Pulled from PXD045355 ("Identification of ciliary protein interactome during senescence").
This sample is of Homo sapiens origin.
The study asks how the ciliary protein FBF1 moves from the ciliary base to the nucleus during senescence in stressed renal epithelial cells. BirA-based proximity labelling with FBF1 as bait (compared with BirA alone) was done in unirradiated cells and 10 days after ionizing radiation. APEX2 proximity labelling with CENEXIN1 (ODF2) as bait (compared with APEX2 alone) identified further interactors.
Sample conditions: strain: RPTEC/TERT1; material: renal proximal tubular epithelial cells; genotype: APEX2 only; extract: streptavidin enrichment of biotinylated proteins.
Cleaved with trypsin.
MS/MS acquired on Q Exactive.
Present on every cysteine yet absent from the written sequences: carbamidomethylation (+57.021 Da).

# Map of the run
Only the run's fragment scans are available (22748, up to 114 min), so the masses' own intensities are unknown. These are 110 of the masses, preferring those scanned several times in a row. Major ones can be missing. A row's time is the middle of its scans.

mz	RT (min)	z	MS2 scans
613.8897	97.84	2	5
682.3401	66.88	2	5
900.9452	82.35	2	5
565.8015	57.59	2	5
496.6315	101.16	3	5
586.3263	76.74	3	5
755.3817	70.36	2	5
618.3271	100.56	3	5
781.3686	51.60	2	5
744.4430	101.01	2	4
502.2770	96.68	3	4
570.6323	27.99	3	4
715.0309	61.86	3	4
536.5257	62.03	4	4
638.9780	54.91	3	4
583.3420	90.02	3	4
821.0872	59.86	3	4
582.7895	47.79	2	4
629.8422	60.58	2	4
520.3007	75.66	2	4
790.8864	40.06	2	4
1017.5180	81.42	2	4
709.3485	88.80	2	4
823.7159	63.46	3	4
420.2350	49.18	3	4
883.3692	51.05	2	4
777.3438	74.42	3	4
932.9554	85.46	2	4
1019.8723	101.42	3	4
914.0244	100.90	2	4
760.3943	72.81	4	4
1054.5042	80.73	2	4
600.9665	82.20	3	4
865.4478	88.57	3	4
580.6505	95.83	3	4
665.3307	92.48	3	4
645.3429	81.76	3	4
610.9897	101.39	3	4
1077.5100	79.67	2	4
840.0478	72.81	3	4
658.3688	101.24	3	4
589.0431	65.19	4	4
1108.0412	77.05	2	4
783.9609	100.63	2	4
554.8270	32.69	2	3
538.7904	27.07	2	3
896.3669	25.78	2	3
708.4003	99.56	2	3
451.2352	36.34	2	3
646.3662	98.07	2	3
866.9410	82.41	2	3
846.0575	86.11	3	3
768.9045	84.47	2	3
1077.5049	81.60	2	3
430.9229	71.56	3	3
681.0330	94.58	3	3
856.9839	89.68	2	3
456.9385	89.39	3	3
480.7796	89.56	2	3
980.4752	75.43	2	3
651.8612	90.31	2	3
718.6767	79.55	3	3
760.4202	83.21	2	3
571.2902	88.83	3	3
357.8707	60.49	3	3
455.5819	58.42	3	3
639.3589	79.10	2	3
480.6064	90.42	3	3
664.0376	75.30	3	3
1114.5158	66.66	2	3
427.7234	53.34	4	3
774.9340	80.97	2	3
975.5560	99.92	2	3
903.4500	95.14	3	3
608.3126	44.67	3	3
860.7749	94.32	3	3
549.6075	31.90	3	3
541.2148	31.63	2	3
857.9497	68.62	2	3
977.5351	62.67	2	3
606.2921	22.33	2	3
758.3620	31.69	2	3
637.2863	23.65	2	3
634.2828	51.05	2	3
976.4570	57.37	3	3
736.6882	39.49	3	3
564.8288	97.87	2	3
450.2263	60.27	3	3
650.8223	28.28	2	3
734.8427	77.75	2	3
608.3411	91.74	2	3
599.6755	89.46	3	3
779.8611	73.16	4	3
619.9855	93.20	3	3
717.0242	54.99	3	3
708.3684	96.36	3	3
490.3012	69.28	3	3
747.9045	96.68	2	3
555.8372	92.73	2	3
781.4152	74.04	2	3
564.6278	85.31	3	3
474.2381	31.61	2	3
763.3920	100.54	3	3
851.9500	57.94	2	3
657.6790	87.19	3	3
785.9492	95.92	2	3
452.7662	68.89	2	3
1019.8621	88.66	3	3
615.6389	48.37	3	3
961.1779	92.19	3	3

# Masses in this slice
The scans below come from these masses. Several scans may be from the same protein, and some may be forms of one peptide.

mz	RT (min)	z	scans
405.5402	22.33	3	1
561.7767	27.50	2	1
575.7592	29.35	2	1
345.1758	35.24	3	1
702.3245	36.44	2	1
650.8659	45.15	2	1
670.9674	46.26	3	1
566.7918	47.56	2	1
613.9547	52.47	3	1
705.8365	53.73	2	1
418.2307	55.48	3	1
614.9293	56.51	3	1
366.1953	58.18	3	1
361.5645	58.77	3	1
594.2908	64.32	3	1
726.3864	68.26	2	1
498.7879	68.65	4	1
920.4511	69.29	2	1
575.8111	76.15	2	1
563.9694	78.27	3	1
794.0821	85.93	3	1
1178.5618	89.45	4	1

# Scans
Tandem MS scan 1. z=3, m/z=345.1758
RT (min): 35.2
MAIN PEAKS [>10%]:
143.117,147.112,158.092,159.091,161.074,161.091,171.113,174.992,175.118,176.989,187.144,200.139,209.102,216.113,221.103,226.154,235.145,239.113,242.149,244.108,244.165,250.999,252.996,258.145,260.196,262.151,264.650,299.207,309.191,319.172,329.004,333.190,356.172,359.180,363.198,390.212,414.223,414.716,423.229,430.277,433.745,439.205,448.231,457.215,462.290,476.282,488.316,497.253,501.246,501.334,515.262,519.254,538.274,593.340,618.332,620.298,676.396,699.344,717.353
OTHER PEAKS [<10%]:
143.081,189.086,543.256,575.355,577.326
Assigned peaks:
| m/z | ion |
|---|---|
| 147.112 | y1 |
| 159.091 | W immonium |
| 161.074 | a2 |
| 333.190 | y2 |
| 359.180 | y6²⁺ |
| 390.212 | y3 |
| 414.716 | y7-NH3²⁺ |
| 423.229 | y7²⁺ |
| 497.253 | b5-H2O |
| 501.246 | y4-H2O |
| 515.262 | b5 |
| 519.254 | y4 |
| 620.298 | y5 |
| 699.344 | y6-H2O |
| 717.353 | y6 |
Potential peptides:
1. GMKPTEGWK	0.99

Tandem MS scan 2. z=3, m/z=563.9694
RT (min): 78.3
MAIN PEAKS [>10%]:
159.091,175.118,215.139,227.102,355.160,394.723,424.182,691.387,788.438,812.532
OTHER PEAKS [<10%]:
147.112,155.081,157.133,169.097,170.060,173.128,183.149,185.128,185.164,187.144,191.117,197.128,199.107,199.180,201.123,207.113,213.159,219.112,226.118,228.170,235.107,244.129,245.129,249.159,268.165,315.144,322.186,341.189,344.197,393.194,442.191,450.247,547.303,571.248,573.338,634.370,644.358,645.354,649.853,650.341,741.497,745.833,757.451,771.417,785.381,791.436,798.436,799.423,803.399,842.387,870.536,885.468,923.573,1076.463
Assigned peaks:
| m/z | ion |
|---|---|
| 155.081 | int PG |
| 157.133 | int AL-CO |
| 175.118 | y1 |
| 185.128 | int AL |
| 187.144 | a2 |
| 197.128 | b2-H2O |
| 199.107 | int PE-CO |
| 215.139 | b2 |
| 226.118 | int PGA |
| 227.102 | int PE |
| 245.129 | int FP |
| 322.186 | y2 |
| 344.197 | b3-H2O |
| 355.160 | int PEQ |
| 394.723 | y7²⁺ |
| 442.191 | int PEQS |
| 450.247 | y3 |
| 634.370 | y5 |
| 691.387 | y6 |
| 771.417 | y7-NH3 |
| 785.381 | b7-H2O |
| 788.438 | y7 |
| 803.399 | b7 |
Potential peptides:
1. LTFPEQSVPGALQFR	0.99

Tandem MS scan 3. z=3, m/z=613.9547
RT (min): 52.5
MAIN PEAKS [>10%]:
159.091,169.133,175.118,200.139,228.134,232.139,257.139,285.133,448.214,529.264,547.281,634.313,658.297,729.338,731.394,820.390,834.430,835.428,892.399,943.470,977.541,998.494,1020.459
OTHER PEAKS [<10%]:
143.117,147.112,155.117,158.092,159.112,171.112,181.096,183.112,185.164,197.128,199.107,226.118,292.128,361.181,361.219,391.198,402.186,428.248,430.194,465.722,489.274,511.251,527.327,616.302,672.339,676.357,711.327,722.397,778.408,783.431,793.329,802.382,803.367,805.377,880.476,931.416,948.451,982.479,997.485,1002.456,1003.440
Assigned peaks:
| m/z | ion |
|---|---|
| 158.092 | y1-NH3 |
| 159.091 | W immonium |
| 175.118 | y1 |
| 181.096 | y3²⁺ |
| 232.139 | y2 |
| 292.128 | int YQ |
| 361.181 | y3 |
| 402.186 | y7-NH3²⁺ |
| 428.248 | int KVEA |
| 430.194 | b4 |
| 448.214 | y4 |
| 465.722 | y8-H2O²⁺ |
| 511.251 | b5-H2O |
| 529.264 | b5 |
| 547.281 | y5 |
| 616.302 | y6-H2O |
| 634.313 | y6 |
| 658.297 | b6 |
| 711.327 | b7-H2O |
| 729.338 | b7 |
| 802.382 | y7-H2O |
| 803.367 | y7-NH3 |
| 820.390 | y7 |
| 892.399 | b8 |
| 931.416 | y8-NH3 |
| 948.451 | y8 |
| 1002.456 | b9-H2O |
| 1003.440 | b9-NH3 |
| 1020.459 | b9 |
Potential peptides:
1. DGEKVEAYQWSVSEGR	0.99

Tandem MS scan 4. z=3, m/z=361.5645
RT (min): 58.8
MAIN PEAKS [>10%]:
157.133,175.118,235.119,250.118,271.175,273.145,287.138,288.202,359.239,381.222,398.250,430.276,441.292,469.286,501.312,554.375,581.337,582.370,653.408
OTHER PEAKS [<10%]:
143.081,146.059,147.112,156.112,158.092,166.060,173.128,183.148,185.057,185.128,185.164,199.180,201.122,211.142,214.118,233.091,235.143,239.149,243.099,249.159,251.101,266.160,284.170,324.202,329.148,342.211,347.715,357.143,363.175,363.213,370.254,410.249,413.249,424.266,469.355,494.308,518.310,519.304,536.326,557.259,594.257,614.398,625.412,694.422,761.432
Assigned peaks:
| m/z | ion |
|---|---|
| 143.081 | int AA |
| 157.133 | int AL-CO |
| 158.092 | y1-NH3 |
| 175.118 | y1 |
| 185.128 | int AL |
| 214.118 | int AAA |
| 271.175 | y2-NH3 |
| 288.202 | y2 |
| 324.202 | b3-NH3 |
| 342.211 | y3-NH3 |
| 359.239 | y3 |
| 363.213 | y8-NH3²⁺ |
| 370.254 | a4 |
| 381.222 | b4-NH3 |
| 398.250 | b4 |
| 413.249 | y4-NH3 |
| 430.276 | y4 |
| 441.292 | a5 |
| 469.286 | b5 |
| 501.312 | y5 |
| 554.375 | a6 |
| 582.370 | b6 |
| 614.398 | y6 |
| 625.412 | a7 |
| 653.408 | b7 |
Potential peptides:
1. RALGALAAALR	0.99

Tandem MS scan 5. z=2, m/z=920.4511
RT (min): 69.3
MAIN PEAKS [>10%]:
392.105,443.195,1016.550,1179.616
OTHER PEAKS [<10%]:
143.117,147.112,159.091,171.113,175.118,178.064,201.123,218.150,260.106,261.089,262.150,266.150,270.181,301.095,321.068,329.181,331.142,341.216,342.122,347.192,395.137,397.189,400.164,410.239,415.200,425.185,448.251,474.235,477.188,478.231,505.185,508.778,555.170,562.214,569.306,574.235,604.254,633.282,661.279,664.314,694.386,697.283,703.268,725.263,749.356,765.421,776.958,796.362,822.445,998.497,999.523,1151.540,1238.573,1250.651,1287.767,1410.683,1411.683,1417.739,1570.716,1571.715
Assigned peaks:
| m/z | ion |
|---|---|
| 143.117 | a2 |
| 171.113 | b2 |
| 175.118 | y1 |
| 260.106 | int VC |
| 262.150 | y2 |
| 270.181 | b3 |
| 321.068 | int CC |
| 392.105 | int CCA |
| 395.137 | int CAY |
| 415.200 | int YPPG |
| 448.251 | y4 |
| 508.778 | y10²⁺ |
| 555.170 | int CCAY |
| 569.306 | int PPGAFV |
| 633.282 | a6 |
| 661.279 | b6 |
| 694.386 | y6 |
| 765.421 | y7 |
| 822.445 | y8 |
| 999.523 | y10-NH3 |
| 1016.550 | y10 |
| 1179.616 | y11 |
| 1250.651 | y12 |
| 1410.683 | y13 |
| 1411.683 | y13 iso1 |
| 1570.716 | y14 |
| 1571.715 | y14 iso1 |
Potential peptides:
1. GLVCCAYPPGAFVSVSR	0.99

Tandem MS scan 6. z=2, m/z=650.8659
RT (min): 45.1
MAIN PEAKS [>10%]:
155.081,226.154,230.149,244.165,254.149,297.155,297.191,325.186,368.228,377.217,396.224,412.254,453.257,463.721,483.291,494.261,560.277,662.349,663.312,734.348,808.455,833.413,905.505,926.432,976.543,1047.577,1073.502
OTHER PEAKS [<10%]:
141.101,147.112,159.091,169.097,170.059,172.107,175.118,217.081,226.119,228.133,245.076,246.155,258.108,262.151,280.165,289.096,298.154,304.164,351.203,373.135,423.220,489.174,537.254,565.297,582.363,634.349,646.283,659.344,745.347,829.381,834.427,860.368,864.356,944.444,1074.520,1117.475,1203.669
Assigned peaks:
| m/z | ion |
|---|---|
| 141.101 | int AP-CO |
| 147.112 | y1 |
| 155.081 | b2 |
| 169.097 | int AP |
| 226.154 | a3 |
| 228.133 | int GVA |
| 244.165 | y2 |
| 254.149 | b3 |
| 297.191 | y3-H2O |
| 325.186 | b4 |
| 368.228 | a5 |
| 396.224 | b5 |
| 412.254 | y4 |
| 423.220 | int PPEV |
| 453.257 | y9²⁺ |
| 483.291 | y5 |
| 494.261 | int PPEVA |
| 565.297 | int PEVAPA |
| 582.363 | y6 |
| 808.455 | y8 |
| 905.505 | y9 |
| 976.543 | y10 |
| 1047.577 | y11 |
| 1203.669 | y13 |
Potential peptides:
1. PGVAAPPEVAPAPK	0.90

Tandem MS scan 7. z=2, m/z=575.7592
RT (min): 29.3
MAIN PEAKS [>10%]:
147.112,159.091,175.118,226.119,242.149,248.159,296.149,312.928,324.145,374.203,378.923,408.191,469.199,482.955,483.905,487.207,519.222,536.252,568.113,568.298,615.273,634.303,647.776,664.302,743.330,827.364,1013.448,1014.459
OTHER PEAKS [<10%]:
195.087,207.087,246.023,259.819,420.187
Assigned peaks:
| m/z | ion |
|---|---|
| 147.112 | y1 |
| 159.091 | W immonium |
| 248.159 | y2 |
| 296.149 | a2 |
| 324.145 | b2 |
| 408.191 | y3 |
| 420.187 | int YQQ |
| 469.199 | b3-H2O |
| 487.207 | b3 |
| 519.222 | y4-NH3 |
| 536.252 | y4 |
| 615.273 | b4 |
| 664.302 | y5 |
| 743.330 | b5 |
| 827.364 | y6 |
| 1013.448 | y7 |
| 1014.459 | y7 iso1 |
Potential peptides:
1. HWYQQCTK	0.99

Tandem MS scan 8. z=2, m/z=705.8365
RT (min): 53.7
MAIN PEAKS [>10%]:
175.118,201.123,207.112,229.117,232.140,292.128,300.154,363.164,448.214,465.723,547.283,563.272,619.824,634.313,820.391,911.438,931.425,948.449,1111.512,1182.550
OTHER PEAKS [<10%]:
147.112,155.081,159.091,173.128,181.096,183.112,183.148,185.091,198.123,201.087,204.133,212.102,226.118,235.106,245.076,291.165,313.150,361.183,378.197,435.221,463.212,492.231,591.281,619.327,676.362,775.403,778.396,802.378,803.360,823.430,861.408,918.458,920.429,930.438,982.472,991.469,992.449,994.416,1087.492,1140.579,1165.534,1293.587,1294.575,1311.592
Against scan 3, this peptide measures about 429.18 Da lighter. Shared peaks include scan 3's y1, y2, y3, y4, y5, y6, y7 and y8. Moved by the same mass: that scan's b6 to 229.117 (b2 here), b7 to 300.154 (b3 here), b8 to 463.212 (b4 here), b9 to 591.281 (b5 here).
Assigned peaks:
| m/z | ion |
|---|---|
| 159.091 | W immonium |
| 175.118 | y1 |
| 201.087 | int EA |
| 201.123 | a2 |
| 207.112 | int AY-CO |
| 229.117 | b2 |
| 232.140 | y2 |
| 235.106 | int AY |
| 292.128 | int YQ |
| 300.154 | b3 |
| 361.183 | y3 |
| 363.164 | int AYQ |
| 435.221 | a4 |
| 448.214 | y4 |
| 463.212 | b4 |
| 465.723 | y8-H2O²⁺ |
| 547.283 | y5 |
| 591.281 | b5 |
| 634.313 | y6 |
| 802.378 | y7-H2O |
| 803.360 | y7-NH3 |
| 820.391 | y7 |
| 930.438 | y8-H2O |
| 931.425 | y8-NH3 |
| 948.449 | y8 |
| 1111.512 | y9 |
| 1182.550 | y10 |
| 1293.587 | y11-H2O |
| 1294.575 | y11-NH3 |
| 1311.592 | y11 |
Potential peptides:
1. VEAYQWSVSEGR	0.99

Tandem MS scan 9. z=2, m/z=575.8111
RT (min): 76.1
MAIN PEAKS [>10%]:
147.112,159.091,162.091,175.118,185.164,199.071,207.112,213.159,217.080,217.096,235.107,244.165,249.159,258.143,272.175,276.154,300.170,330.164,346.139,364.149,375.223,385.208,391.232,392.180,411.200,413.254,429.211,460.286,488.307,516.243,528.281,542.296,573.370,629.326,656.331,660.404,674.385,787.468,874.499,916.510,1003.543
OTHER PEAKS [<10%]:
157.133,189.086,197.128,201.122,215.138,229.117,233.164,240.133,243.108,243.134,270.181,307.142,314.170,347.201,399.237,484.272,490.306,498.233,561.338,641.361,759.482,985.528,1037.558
Assigned peaks:
| m/z | ion |
|---|---|
| 147.112 | y1 |
| 159.091 | W immonium |
| 185.164 | int IV-CO |
| 189.086 | int SE-CO |
| 199.071 | int SE-H2O |
| 201.122 | int VE-CO |
| 207.112 | a2 |
| 213.159 | int IV |
| 215.138 | int EL-CO |
| 217.080 | int SE |
| 217.096 | b2-H2O |
| 229.117 | int VE |
| 235.107 | b2 |
| 243.134 | int EL |
| 258.143 | y2-H2O |
| 272.175 | int LW-CO |
| 276.154 | y2 |
| 300.170 | int LW |
| 330.164 | int SEL |
| 346.139 | b3-H2O |
| 364.149 | b3 |
| 375.223 | y3 |
| 399.237 | int WIV |
| 411.200 | int ELW-H2O |
| 413.254 | int LWI |
| 429.211 | int ELW |
| 488.307 | y4 |
| 516.243 | int SELW |
| 528.281 | int WIVE |
| 542.296 | int ELWI |
| 674.385 | y5 |
| 787.468 | y6 |
| 916.510 | y7 |
| 985.528 | y8-H2O |
| 1003.543 | y8 |
Potential peptides:
1. FSELWIVEK	0.99
Further peaks fit a co-eluting peptide: LYDVVAVFPK, 2+, precursor 575.83. Ions: y2 244.165, y3 391.232, b3 392.180, y5 561.338, y6 660.404, y8 874.499, y9 1037.558

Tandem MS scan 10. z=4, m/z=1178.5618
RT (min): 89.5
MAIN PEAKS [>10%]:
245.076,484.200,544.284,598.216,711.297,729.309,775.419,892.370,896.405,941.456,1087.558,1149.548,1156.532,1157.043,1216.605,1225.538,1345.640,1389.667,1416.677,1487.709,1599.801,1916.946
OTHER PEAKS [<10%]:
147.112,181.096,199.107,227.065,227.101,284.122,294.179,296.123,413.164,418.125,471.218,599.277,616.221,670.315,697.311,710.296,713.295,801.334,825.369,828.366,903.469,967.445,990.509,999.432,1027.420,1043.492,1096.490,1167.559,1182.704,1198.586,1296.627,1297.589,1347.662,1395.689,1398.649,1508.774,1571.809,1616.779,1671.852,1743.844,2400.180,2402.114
Assigned peaks:
| m/z | ion |
|---|---|
| 147.112 | y1 |
| 471.218 | y7²⁺ |
| 941.456 | b16²⁺ |
| 1156.532 | y9 |
| 1225.538 | y20²⁺ |
| 1297.589 | b22²⁺ |
| 1416.677 | b36³⁺ |
Potential peptides:
1. QSYHHYTLLPDALNVEHSRNAM[Oxidation]QIQSDNLYKSDFTNWMK	0.50
2. QSYHHYTLLPDALNVEHSRNAMQIQSDNLYKSDFTNWM[Oxidation]K	0.10

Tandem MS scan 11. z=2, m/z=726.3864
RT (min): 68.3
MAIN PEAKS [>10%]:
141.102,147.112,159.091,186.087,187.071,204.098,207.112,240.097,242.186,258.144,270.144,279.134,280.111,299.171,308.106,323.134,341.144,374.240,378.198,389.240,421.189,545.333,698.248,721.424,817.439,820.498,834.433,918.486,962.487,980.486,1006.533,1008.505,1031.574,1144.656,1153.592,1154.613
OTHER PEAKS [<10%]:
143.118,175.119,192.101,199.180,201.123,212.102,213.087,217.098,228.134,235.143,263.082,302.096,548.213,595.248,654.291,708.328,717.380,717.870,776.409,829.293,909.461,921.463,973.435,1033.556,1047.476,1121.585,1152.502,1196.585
Assigned peaks:
| m/z | ion |
|---|---|
| 147.112 | y1 |
| 186.087 | int NA |
| 228.134 | int AGV |
| 258.144 | y2-H2O |
| 280.111 | a2 |
| 308.106 | b2 |
| 374.240 | int FLL |
| 389.240 | y3 |
| 421.189 | b3 |
| 545.333 | y5 |
| 717.380 | p-H2O²⁺ |
| 717.870 | p-NH3²⁺ |
| 817.439 | y8 |
| 918.486 | y9 |
| 1031.574 | y10 |
| 1144.656 | y11 |
Potential peptides:
1. CFLLTSNAGVIEK	0.90

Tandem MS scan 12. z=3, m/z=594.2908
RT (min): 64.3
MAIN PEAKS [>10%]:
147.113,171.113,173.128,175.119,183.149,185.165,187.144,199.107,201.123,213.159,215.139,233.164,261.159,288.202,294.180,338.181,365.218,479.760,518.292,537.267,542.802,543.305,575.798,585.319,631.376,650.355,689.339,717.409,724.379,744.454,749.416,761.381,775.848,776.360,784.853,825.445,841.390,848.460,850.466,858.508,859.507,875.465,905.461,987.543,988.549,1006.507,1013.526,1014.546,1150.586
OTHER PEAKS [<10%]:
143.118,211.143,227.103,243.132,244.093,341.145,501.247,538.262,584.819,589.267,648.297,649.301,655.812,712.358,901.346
Assigned peaks:
| m/z | ion |
|---|---|
| 147.113 | y1 |
| 185.165 | a2 |
| 213.159 | b2 |
| 244.093 | int GDA |
| 294.180 | y2 |
| 365.218 | y3 |
| 501.247 | int HYTV |
| 537.267 | y5 |
| 575.798 | y10²⁺ |
| 650.355 | y6 |
| 655.812 | y11²⁺ |
| 749.416 | y7 |
| 775.848 | y13-H2O²⁺ |
| 784.853 | y13²⁺ |
| 841.390 | y14²⁺ |
| 850.466 | y8 |
| 1013.526 | y9 |
| 1150.586 | y10 |
Potential peptides:
1. VIEECHYTVLGDAFK	0.99

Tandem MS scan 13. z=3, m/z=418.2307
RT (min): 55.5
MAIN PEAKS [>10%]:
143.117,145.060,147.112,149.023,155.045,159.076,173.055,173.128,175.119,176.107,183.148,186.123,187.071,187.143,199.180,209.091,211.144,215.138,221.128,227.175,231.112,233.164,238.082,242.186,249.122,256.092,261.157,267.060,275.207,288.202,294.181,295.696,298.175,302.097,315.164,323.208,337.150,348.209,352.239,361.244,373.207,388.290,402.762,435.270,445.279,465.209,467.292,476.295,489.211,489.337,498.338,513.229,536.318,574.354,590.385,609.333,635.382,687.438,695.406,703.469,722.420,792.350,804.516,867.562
Assigned peaks:
| m/z | ion |
|---|---|
| 145.060 | a2 |
| 147.112 | y1 |
| 155.045 | b2-H2O |
| 173.055 | b2 |
| 275.207 | y2 |
| 295.696 | y5²⁺ |
| 302.097 | b3 |
| 352.239 | y6²⁺ |
| 388.290 | y3 |
| 402.762 | y7²⁺ |
| 467.292 | y8-H2O²⁺ |
| 476.295 | y8²⁺ |
| 489.337 | y4 |
| 590.385 | y5 |
| 703.469 | y6 |
| 804.516 | y7 |
Potential peptides:
1. DGEFTLTTLKK	0.99

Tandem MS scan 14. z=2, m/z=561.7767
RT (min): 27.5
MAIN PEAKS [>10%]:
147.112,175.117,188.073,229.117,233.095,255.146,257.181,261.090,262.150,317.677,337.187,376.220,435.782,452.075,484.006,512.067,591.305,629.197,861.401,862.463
Assigned peaks:
| m/z | ion |
|---|---|
| 147.112 | y1 |
| 233.095 | a2 |
| 261.090 | b2 |
| 376.220 | y3 |
| 591.305 | y5 |
| 862.463 | y8 |
Potential peptides:
1. MEGTISQQTK	0.90

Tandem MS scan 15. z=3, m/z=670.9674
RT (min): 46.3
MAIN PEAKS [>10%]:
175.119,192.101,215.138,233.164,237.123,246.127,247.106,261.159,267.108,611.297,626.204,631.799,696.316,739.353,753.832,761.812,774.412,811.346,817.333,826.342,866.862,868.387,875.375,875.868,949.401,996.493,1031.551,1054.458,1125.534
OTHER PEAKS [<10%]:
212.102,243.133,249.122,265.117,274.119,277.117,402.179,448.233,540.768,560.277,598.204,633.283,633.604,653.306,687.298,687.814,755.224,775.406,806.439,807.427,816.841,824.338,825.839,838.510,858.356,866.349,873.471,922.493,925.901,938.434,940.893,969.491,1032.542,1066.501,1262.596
Assigned peaks:
| m/z | ion |
|---|---|
| 175.119 | y1 |
| 233.164 | a2 |
| 246.127 | int CI-CO |
| 249.122 | int FE-CO |
| 261.159 | b2 |
| 267.108 | int EH |
| 274.119 | int CI |
| 277.117 | int FE |
| 448.233 | y3 |
| 611.297 | y4 |
| 631.799 | y9²⁺ |
| 687.814 | y10-NH3²⁺ |
| 696.316 | y10²⁺ |
| 739.353 | y5 |
| 753.832 | y11²⁺ |
| 811.346 | y12²⁺ |
| 866.862 | y13-H2O²⁺ |
| 868.387 | y6 |
| 875.868 | y13²⁺ |
| 940.893 | y14-NH3²⁺ |
| 949.401 | y14²⁺ |
| 996.493 | y7 |
| 1125.534 | y8 |
| 1262.596 | y9 |
Potential peptides:
1. LFEDDEHEKEQYCIR	0.99

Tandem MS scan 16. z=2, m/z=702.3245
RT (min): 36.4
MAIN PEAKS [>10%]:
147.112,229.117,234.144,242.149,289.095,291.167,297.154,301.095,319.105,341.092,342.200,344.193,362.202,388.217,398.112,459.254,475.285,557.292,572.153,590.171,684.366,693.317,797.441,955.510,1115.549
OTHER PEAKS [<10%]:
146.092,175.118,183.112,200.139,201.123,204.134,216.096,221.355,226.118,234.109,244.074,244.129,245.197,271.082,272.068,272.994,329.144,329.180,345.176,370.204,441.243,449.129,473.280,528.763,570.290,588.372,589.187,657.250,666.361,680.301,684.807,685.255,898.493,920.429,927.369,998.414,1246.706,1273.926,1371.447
Assigned peaks:
| m/z | ion |
|---|---|
| 147.112 | y1 |
| 204.134 | y2 |
| 226.118 | int PQ |
| 271.082 | b2-H2O |
| 272.068 | b2-NH3 |
| 289.095 | b2 |
| 291.167 | y3 |
| 297.154 | int PQA |
| 301.095 | int CGT-H2O |
| 319.105 | int CGT |
| 370.204 | y4-H2O |
| 388.217 | y4 |
| 441.243 | y5-H2O |
| 449.129 | b3 |
| 459.254 | y5 |
| 570.290 | y6-NH3 |
| 589.187 | b5-H2O |
| 590.171 | b5-NH3 |
| 666.361 | y7-H2O |
| 684.366 | y7 |
| 693.317 | p-H2O²⁺ |
| 797.441 | y8 |
| 898.493 | y9 |
| 927.369 | b8-H2O |
| 955.510 | y10 |
| 998.414 | b9-H2O |
| 1115.549 | y11 |
Potential peptides:
1. QCCGTLPQAPSGK	0.99

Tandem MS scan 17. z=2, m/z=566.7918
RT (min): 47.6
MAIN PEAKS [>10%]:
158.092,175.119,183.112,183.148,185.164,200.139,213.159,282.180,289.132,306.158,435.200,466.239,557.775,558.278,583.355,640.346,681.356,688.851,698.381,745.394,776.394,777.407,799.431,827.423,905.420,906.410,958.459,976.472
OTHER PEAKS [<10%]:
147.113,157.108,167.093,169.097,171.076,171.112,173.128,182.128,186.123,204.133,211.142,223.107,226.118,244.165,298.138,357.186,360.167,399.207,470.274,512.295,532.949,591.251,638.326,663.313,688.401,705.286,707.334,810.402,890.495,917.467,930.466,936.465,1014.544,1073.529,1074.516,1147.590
Assigned peaks:
| m/z | ion |
|---|---|
| 157.108 | y1-H2O |
| 158.092 | y1-NH3 |
| 175.119 | y1 |
| 289.132 | y2-NH3 |
| 306.158 | y2 |
| 357.186 | b3 |
| 435.200 | y3 |
| 470.274 | b4 |
| 558.278 | p-NH3²⁺ |
| 583.355 | b5 |
| 663.313 | y5 |
| 681.356 | b6-NH3 |
| 698.381 | b6 |
| 776.394 | y6 |
| 799.431 | a7 |
| 810.402 | b7-NH3 |
| 827.423 | b7 |
| 930.466 | a8 |
| 958.459 | b8 |
| 976.472 | y8 |
Potential peptides:
1. RAEILDEMR	0.99

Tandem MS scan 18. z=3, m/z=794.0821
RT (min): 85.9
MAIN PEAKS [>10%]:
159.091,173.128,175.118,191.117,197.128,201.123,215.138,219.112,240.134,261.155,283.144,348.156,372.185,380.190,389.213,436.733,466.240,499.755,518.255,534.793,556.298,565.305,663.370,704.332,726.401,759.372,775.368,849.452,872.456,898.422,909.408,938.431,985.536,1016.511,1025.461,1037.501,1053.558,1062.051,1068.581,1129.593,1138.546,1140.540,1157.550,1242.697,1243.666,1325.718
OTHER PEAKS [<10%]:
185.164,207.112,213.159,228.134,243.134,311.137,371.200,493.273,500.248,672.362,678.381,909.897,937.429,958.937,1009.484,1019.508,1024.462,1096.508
Assigned peaks:
| m/z | ion |
|---|---|
| 159.091 | W immonium |
| 173.128 | int SL-CO |
| 197.128 | int LT-H2O |
| 201.123 | int SL |
| 215.138 | int LT |
| 240.134 | b3-H2O |
| 243.134 | int LE |
| 261.155 | y3 |
| 371.200 | y4-H2O |
| 372.185 | y4-NH3 |
| 389.213 | y4 |
| 499.755 | b10-H2O²⁺ |
| 500.248 | y5-H2O |
| 518.255 | y5 |
| 556.298 | b11-H2O²⁺ |
| 565.305 | b11²⁺ |
| 663.370 | b13-H2O²⁺ |
| 672.362 | b13²⁺ |
| 704.332 | y6 |
| 775.368 | y7 |
| 938.431 | y8 |
| 1016.511 | b10 |
| 1037.501 | y9 |
| 1062.051 | y19²⁺ |
| 1129.593 | b11 |
| 1138.546 | y10 |
| 1325.718 | b13-H2O |
Potential peptides:
1. GSLPPQHGLELLTVYAWEQGGK	0.99

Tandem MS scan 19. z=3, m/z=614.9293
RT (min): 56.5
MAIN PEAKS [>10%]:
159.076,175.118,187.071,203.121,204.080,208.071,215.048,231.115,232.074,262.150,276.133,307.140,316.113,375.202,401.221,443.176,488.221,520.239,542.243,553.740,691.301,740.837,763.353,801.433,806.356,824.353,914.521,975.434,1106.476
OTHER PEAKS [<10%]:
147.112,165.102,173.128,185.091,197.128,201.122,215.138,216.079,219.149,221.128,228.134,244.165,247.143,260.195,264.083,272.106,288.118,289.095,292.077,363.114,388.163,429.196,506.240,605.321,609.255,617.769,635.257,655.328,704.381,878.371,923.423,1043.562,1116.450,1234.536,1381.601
Assigned peaks:
| m/z | ion |
|---|---|
| 175.118 | y1 |
| 204.080 | a2 |
| 232.074 | b2 |
| 262.150 | y2 |
| 363.114 | b3 |
| 375.202 | int VFQ |
| 488.221 | y8²⁺ |
| 506.240 | int MVFQ |
| 520.239 | y4 |
| 553.740 | y9²⁺ |
| 609.255 | b5 |
| 617.769 | y10²⁺ |
| 635.257 | y5 |
| 691.301 | y11²⁺ |
| 740.837 | y12²⁺ |
| 763.353 | y6 |
| 806.356 | y13²⁺ |
| 878.371 | y7 |
| 975.434 | y8 |
| 1106.476 | y9 |
| 1234.536 | y10 |
| 1381.601 | y11 |
Potential peptides:
1. ACMVFQMPDKDEESR	0.99

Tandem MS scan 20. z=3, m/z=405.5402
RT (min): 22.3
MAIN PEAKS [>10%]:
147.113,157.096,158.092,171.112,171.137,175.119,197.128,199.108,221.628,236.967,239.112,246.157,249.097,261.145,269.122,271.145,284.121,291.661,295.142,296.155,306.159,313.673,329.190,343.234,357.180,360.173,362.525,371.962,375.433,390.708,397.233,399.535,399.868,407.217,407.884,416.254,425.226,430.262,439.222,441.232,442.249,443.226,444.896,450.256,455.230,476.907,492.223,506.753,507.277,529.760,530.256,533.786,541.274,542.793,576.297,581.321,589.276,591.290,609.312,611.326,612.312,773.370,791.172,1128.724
Assigned peaks:
| m/z | ion |
|---|---|
| 158.092 | y1-NH3 |
| 175.119 | y1 |
| 221.628 | b3²⁺ |
| 269.122 | b2-NH3 |
| 295.142 | y5²⁺ |
| 306.159 | y2 |
| 313.673 | b5²⁺ |
| 362.525 | y9³⁺ |
| 390.708 | b7²⁺ |
| 399.535 | p-H2O³⁺ |
| 399.868 | p-NH3³⁺ |
| 425.226 | b3-NH3 |
| 442.249 | b3 |
| 455.230 | b8²⁺ |
| 492.223 | y4 |
| 589.276 | y5 |
| 609.312 | b5-NH3 |
Potential peptides:
1. ERRPSPGEMR	0.99

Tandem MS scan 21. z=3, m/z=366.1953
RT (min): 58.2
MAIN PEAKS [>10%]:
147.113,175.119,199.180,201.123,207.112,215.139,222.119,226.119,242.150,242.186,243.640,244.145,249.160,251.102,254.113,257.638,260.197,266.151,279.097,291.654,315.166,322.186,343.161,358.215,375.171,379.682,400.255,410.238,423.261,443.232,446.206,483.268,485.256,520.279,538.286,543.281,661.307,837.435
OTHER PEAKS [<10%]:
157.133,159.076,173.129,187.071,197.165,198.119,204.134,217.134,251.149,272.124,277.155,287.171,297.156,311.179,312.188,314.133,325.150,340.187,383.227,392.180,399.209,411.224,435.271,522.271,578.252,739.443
Assigned peaks:
| m/z | ion |
|---|---|
| 147.113 | y1 |
| 242.186 | y2-H2O |
| 260.197 | y2 |
| 315.166 | int KDA |
| 375.171 | b3 |
| 392.180 | int LDY |
| 423.261 | y3 |
| 446.206 | b4 |
| 483.268 | y8²⁺ |
| 520.279 | y4-H2O |
| 538.286 | y4 |
| 837.435 | y7 |
Potential peptides:
1. MKDALDYLK	0.99

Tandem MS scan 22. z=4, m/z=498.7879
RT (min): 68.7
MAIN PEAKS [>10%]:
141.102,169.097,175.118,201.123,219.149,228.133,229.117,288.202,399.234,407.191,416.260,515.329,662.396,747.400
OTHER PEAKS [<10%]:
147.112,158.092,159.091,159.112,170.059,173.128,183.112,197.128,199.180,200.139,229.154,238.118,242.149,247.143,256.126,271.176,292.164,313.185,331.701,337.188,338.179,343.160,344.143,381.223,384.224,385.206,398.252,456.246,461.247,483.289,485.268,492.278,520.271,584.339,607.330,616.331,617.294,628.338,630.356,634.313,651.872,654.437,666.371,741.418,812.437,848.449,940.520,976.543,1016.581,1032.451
Assigned peaks:
| m/z | ion |
|---|---|
| 141.102 | int PA-CO |
| 158.092 | y1-NH3 |
| 169.097 | int PA |
| 175.118 | y1 |
| 200.139 | int IN-CO |
| 201.123 | int DI-CO |
| 219.149 | int VF-CO |
| 228.133 | int IN |
| 229.117 | int DI |
| 238.118 | int PAS-H2O |
| 242.149 | int QL |
| 247.143 | int VF |
| 256.126 | int PAS |
| 271.176 | y2-NH3 |
| 288.202 | y2 |
| 292.164 | b2 |
| 331.701 | y5²⁺ |
| 343.160 | int DIN |
| 384.224 | int KPAS |
| 398.252 | y3-H2O |
| 399.234 | y3-NH3 |
| 407.191 | b3 |
| 416.260 | y3 |
| 456.246 | int DINI |
| 492.278 | a4 |
| 515.329 | y4 |
| 520.271 | b4 |
| 607.330 | b11-H2O²⁺ |
| 616.331 | b11²⁺ |
| 617.294 | b5-NH3 |
| 634.313 | b5 |
| 662.396 | y5 |
| 747.400 | b6 |
| 848.449 | b7 |
| 976.543 | b8 |
| 1016.581 | y9 |
Potential peptides:
1. YKDINITKPASVFVQLR	0.99

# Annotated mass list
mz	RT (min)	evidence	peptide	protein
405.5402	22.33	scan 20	ERRPSPGEMR	PPP1R18
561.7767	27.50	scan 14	MEGTISQQTK	CIT
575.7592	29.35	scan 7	HWYQQCTK	OAS3
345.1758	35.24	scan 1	GMKPTEGWK	PPP1R18
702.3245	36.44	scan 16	QCCGTLPQAPSGK	SLC30A1
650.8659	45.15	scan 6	PGVAAPPEVAPAPK	-
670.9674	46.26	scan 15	LFEDDEHEKEQYCIR	PALM2AKAP2
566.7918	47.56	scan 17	RAEILDEMR	OAS3
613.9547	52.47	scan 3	DGEKVEAYQWSVSEGR	PLAA
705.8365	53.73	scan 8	VEAYQWSVSEGR	PLAA
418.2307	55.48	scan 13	DGEFTLTTLKK	PALM2AKAP2
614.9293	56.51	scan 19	ACMVFQMPDKDEESR	RIGI
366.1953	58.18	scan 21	MKDALDYLK	RIGI
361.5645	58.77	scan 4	RALGALAAALR	OAS3
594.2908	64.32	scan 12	VIEECHYTVLGDAFK	RIGI
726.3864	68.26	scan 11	CFLLTSNAGVIEK	RIGI
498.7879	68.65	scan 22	YKDINITKPASVFVQLR	NFKB1
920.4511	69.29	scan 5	GLVCCAYPPGAFVSVSR	PLAA
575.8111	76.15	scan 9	FSELWIVEK	RIGI
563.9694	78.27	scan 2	LTFPEQSVPGALQFR	OAS3
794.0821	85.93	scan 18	GSLPPQHGLELLTVYAWEQGGK	OAS3
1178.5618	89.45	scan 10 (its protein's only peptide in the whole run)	QSYHHYTLLPDALNVEHSRNAM[Oxidation]QIQSDNLYKSDFTNWMK (uncertain)	NEB, if the peptide is right (rests on one peptide)

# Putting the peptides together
- Scans 1 and 20: 2 peptides of Phostensin (PPP1R18, Q6NYC8). These scans cover residues 121-130 and 325-333 of its 613 residues.
- Scans 2, 4, 7, 17 and 18: 5 peptides of 2'-5'-oligoadenylate synthase 3 (OAS3, Q9Y6K5). These scans cover residues 31-41, 118-132, 493-501, 951-958 and 964-985 of its 1087 residues.
- Scans 3, 5 and 8: 3 peptides of Phospholipase A-2-activating protein (PLAA, Q9Y263). These scans cover residues 23-39 and 358-373 of its 795 residues.
- Scans 9, 11, 12, 19 and 21: 5 peptides of Antiviral innate immune response receptor RIG-I (RIGI, O95786). These scans cover residues 182-190, 519-533, 560-568, 738-750 and 825-839 of its 925 residues.
- Scans 13 and 15: 2 peptides of PALM2-AKAP2 fusion protein (PALM2AKAP2, Q9Y2D5). These scans cover residues 396-406 and 424-438 of its 1103 residues.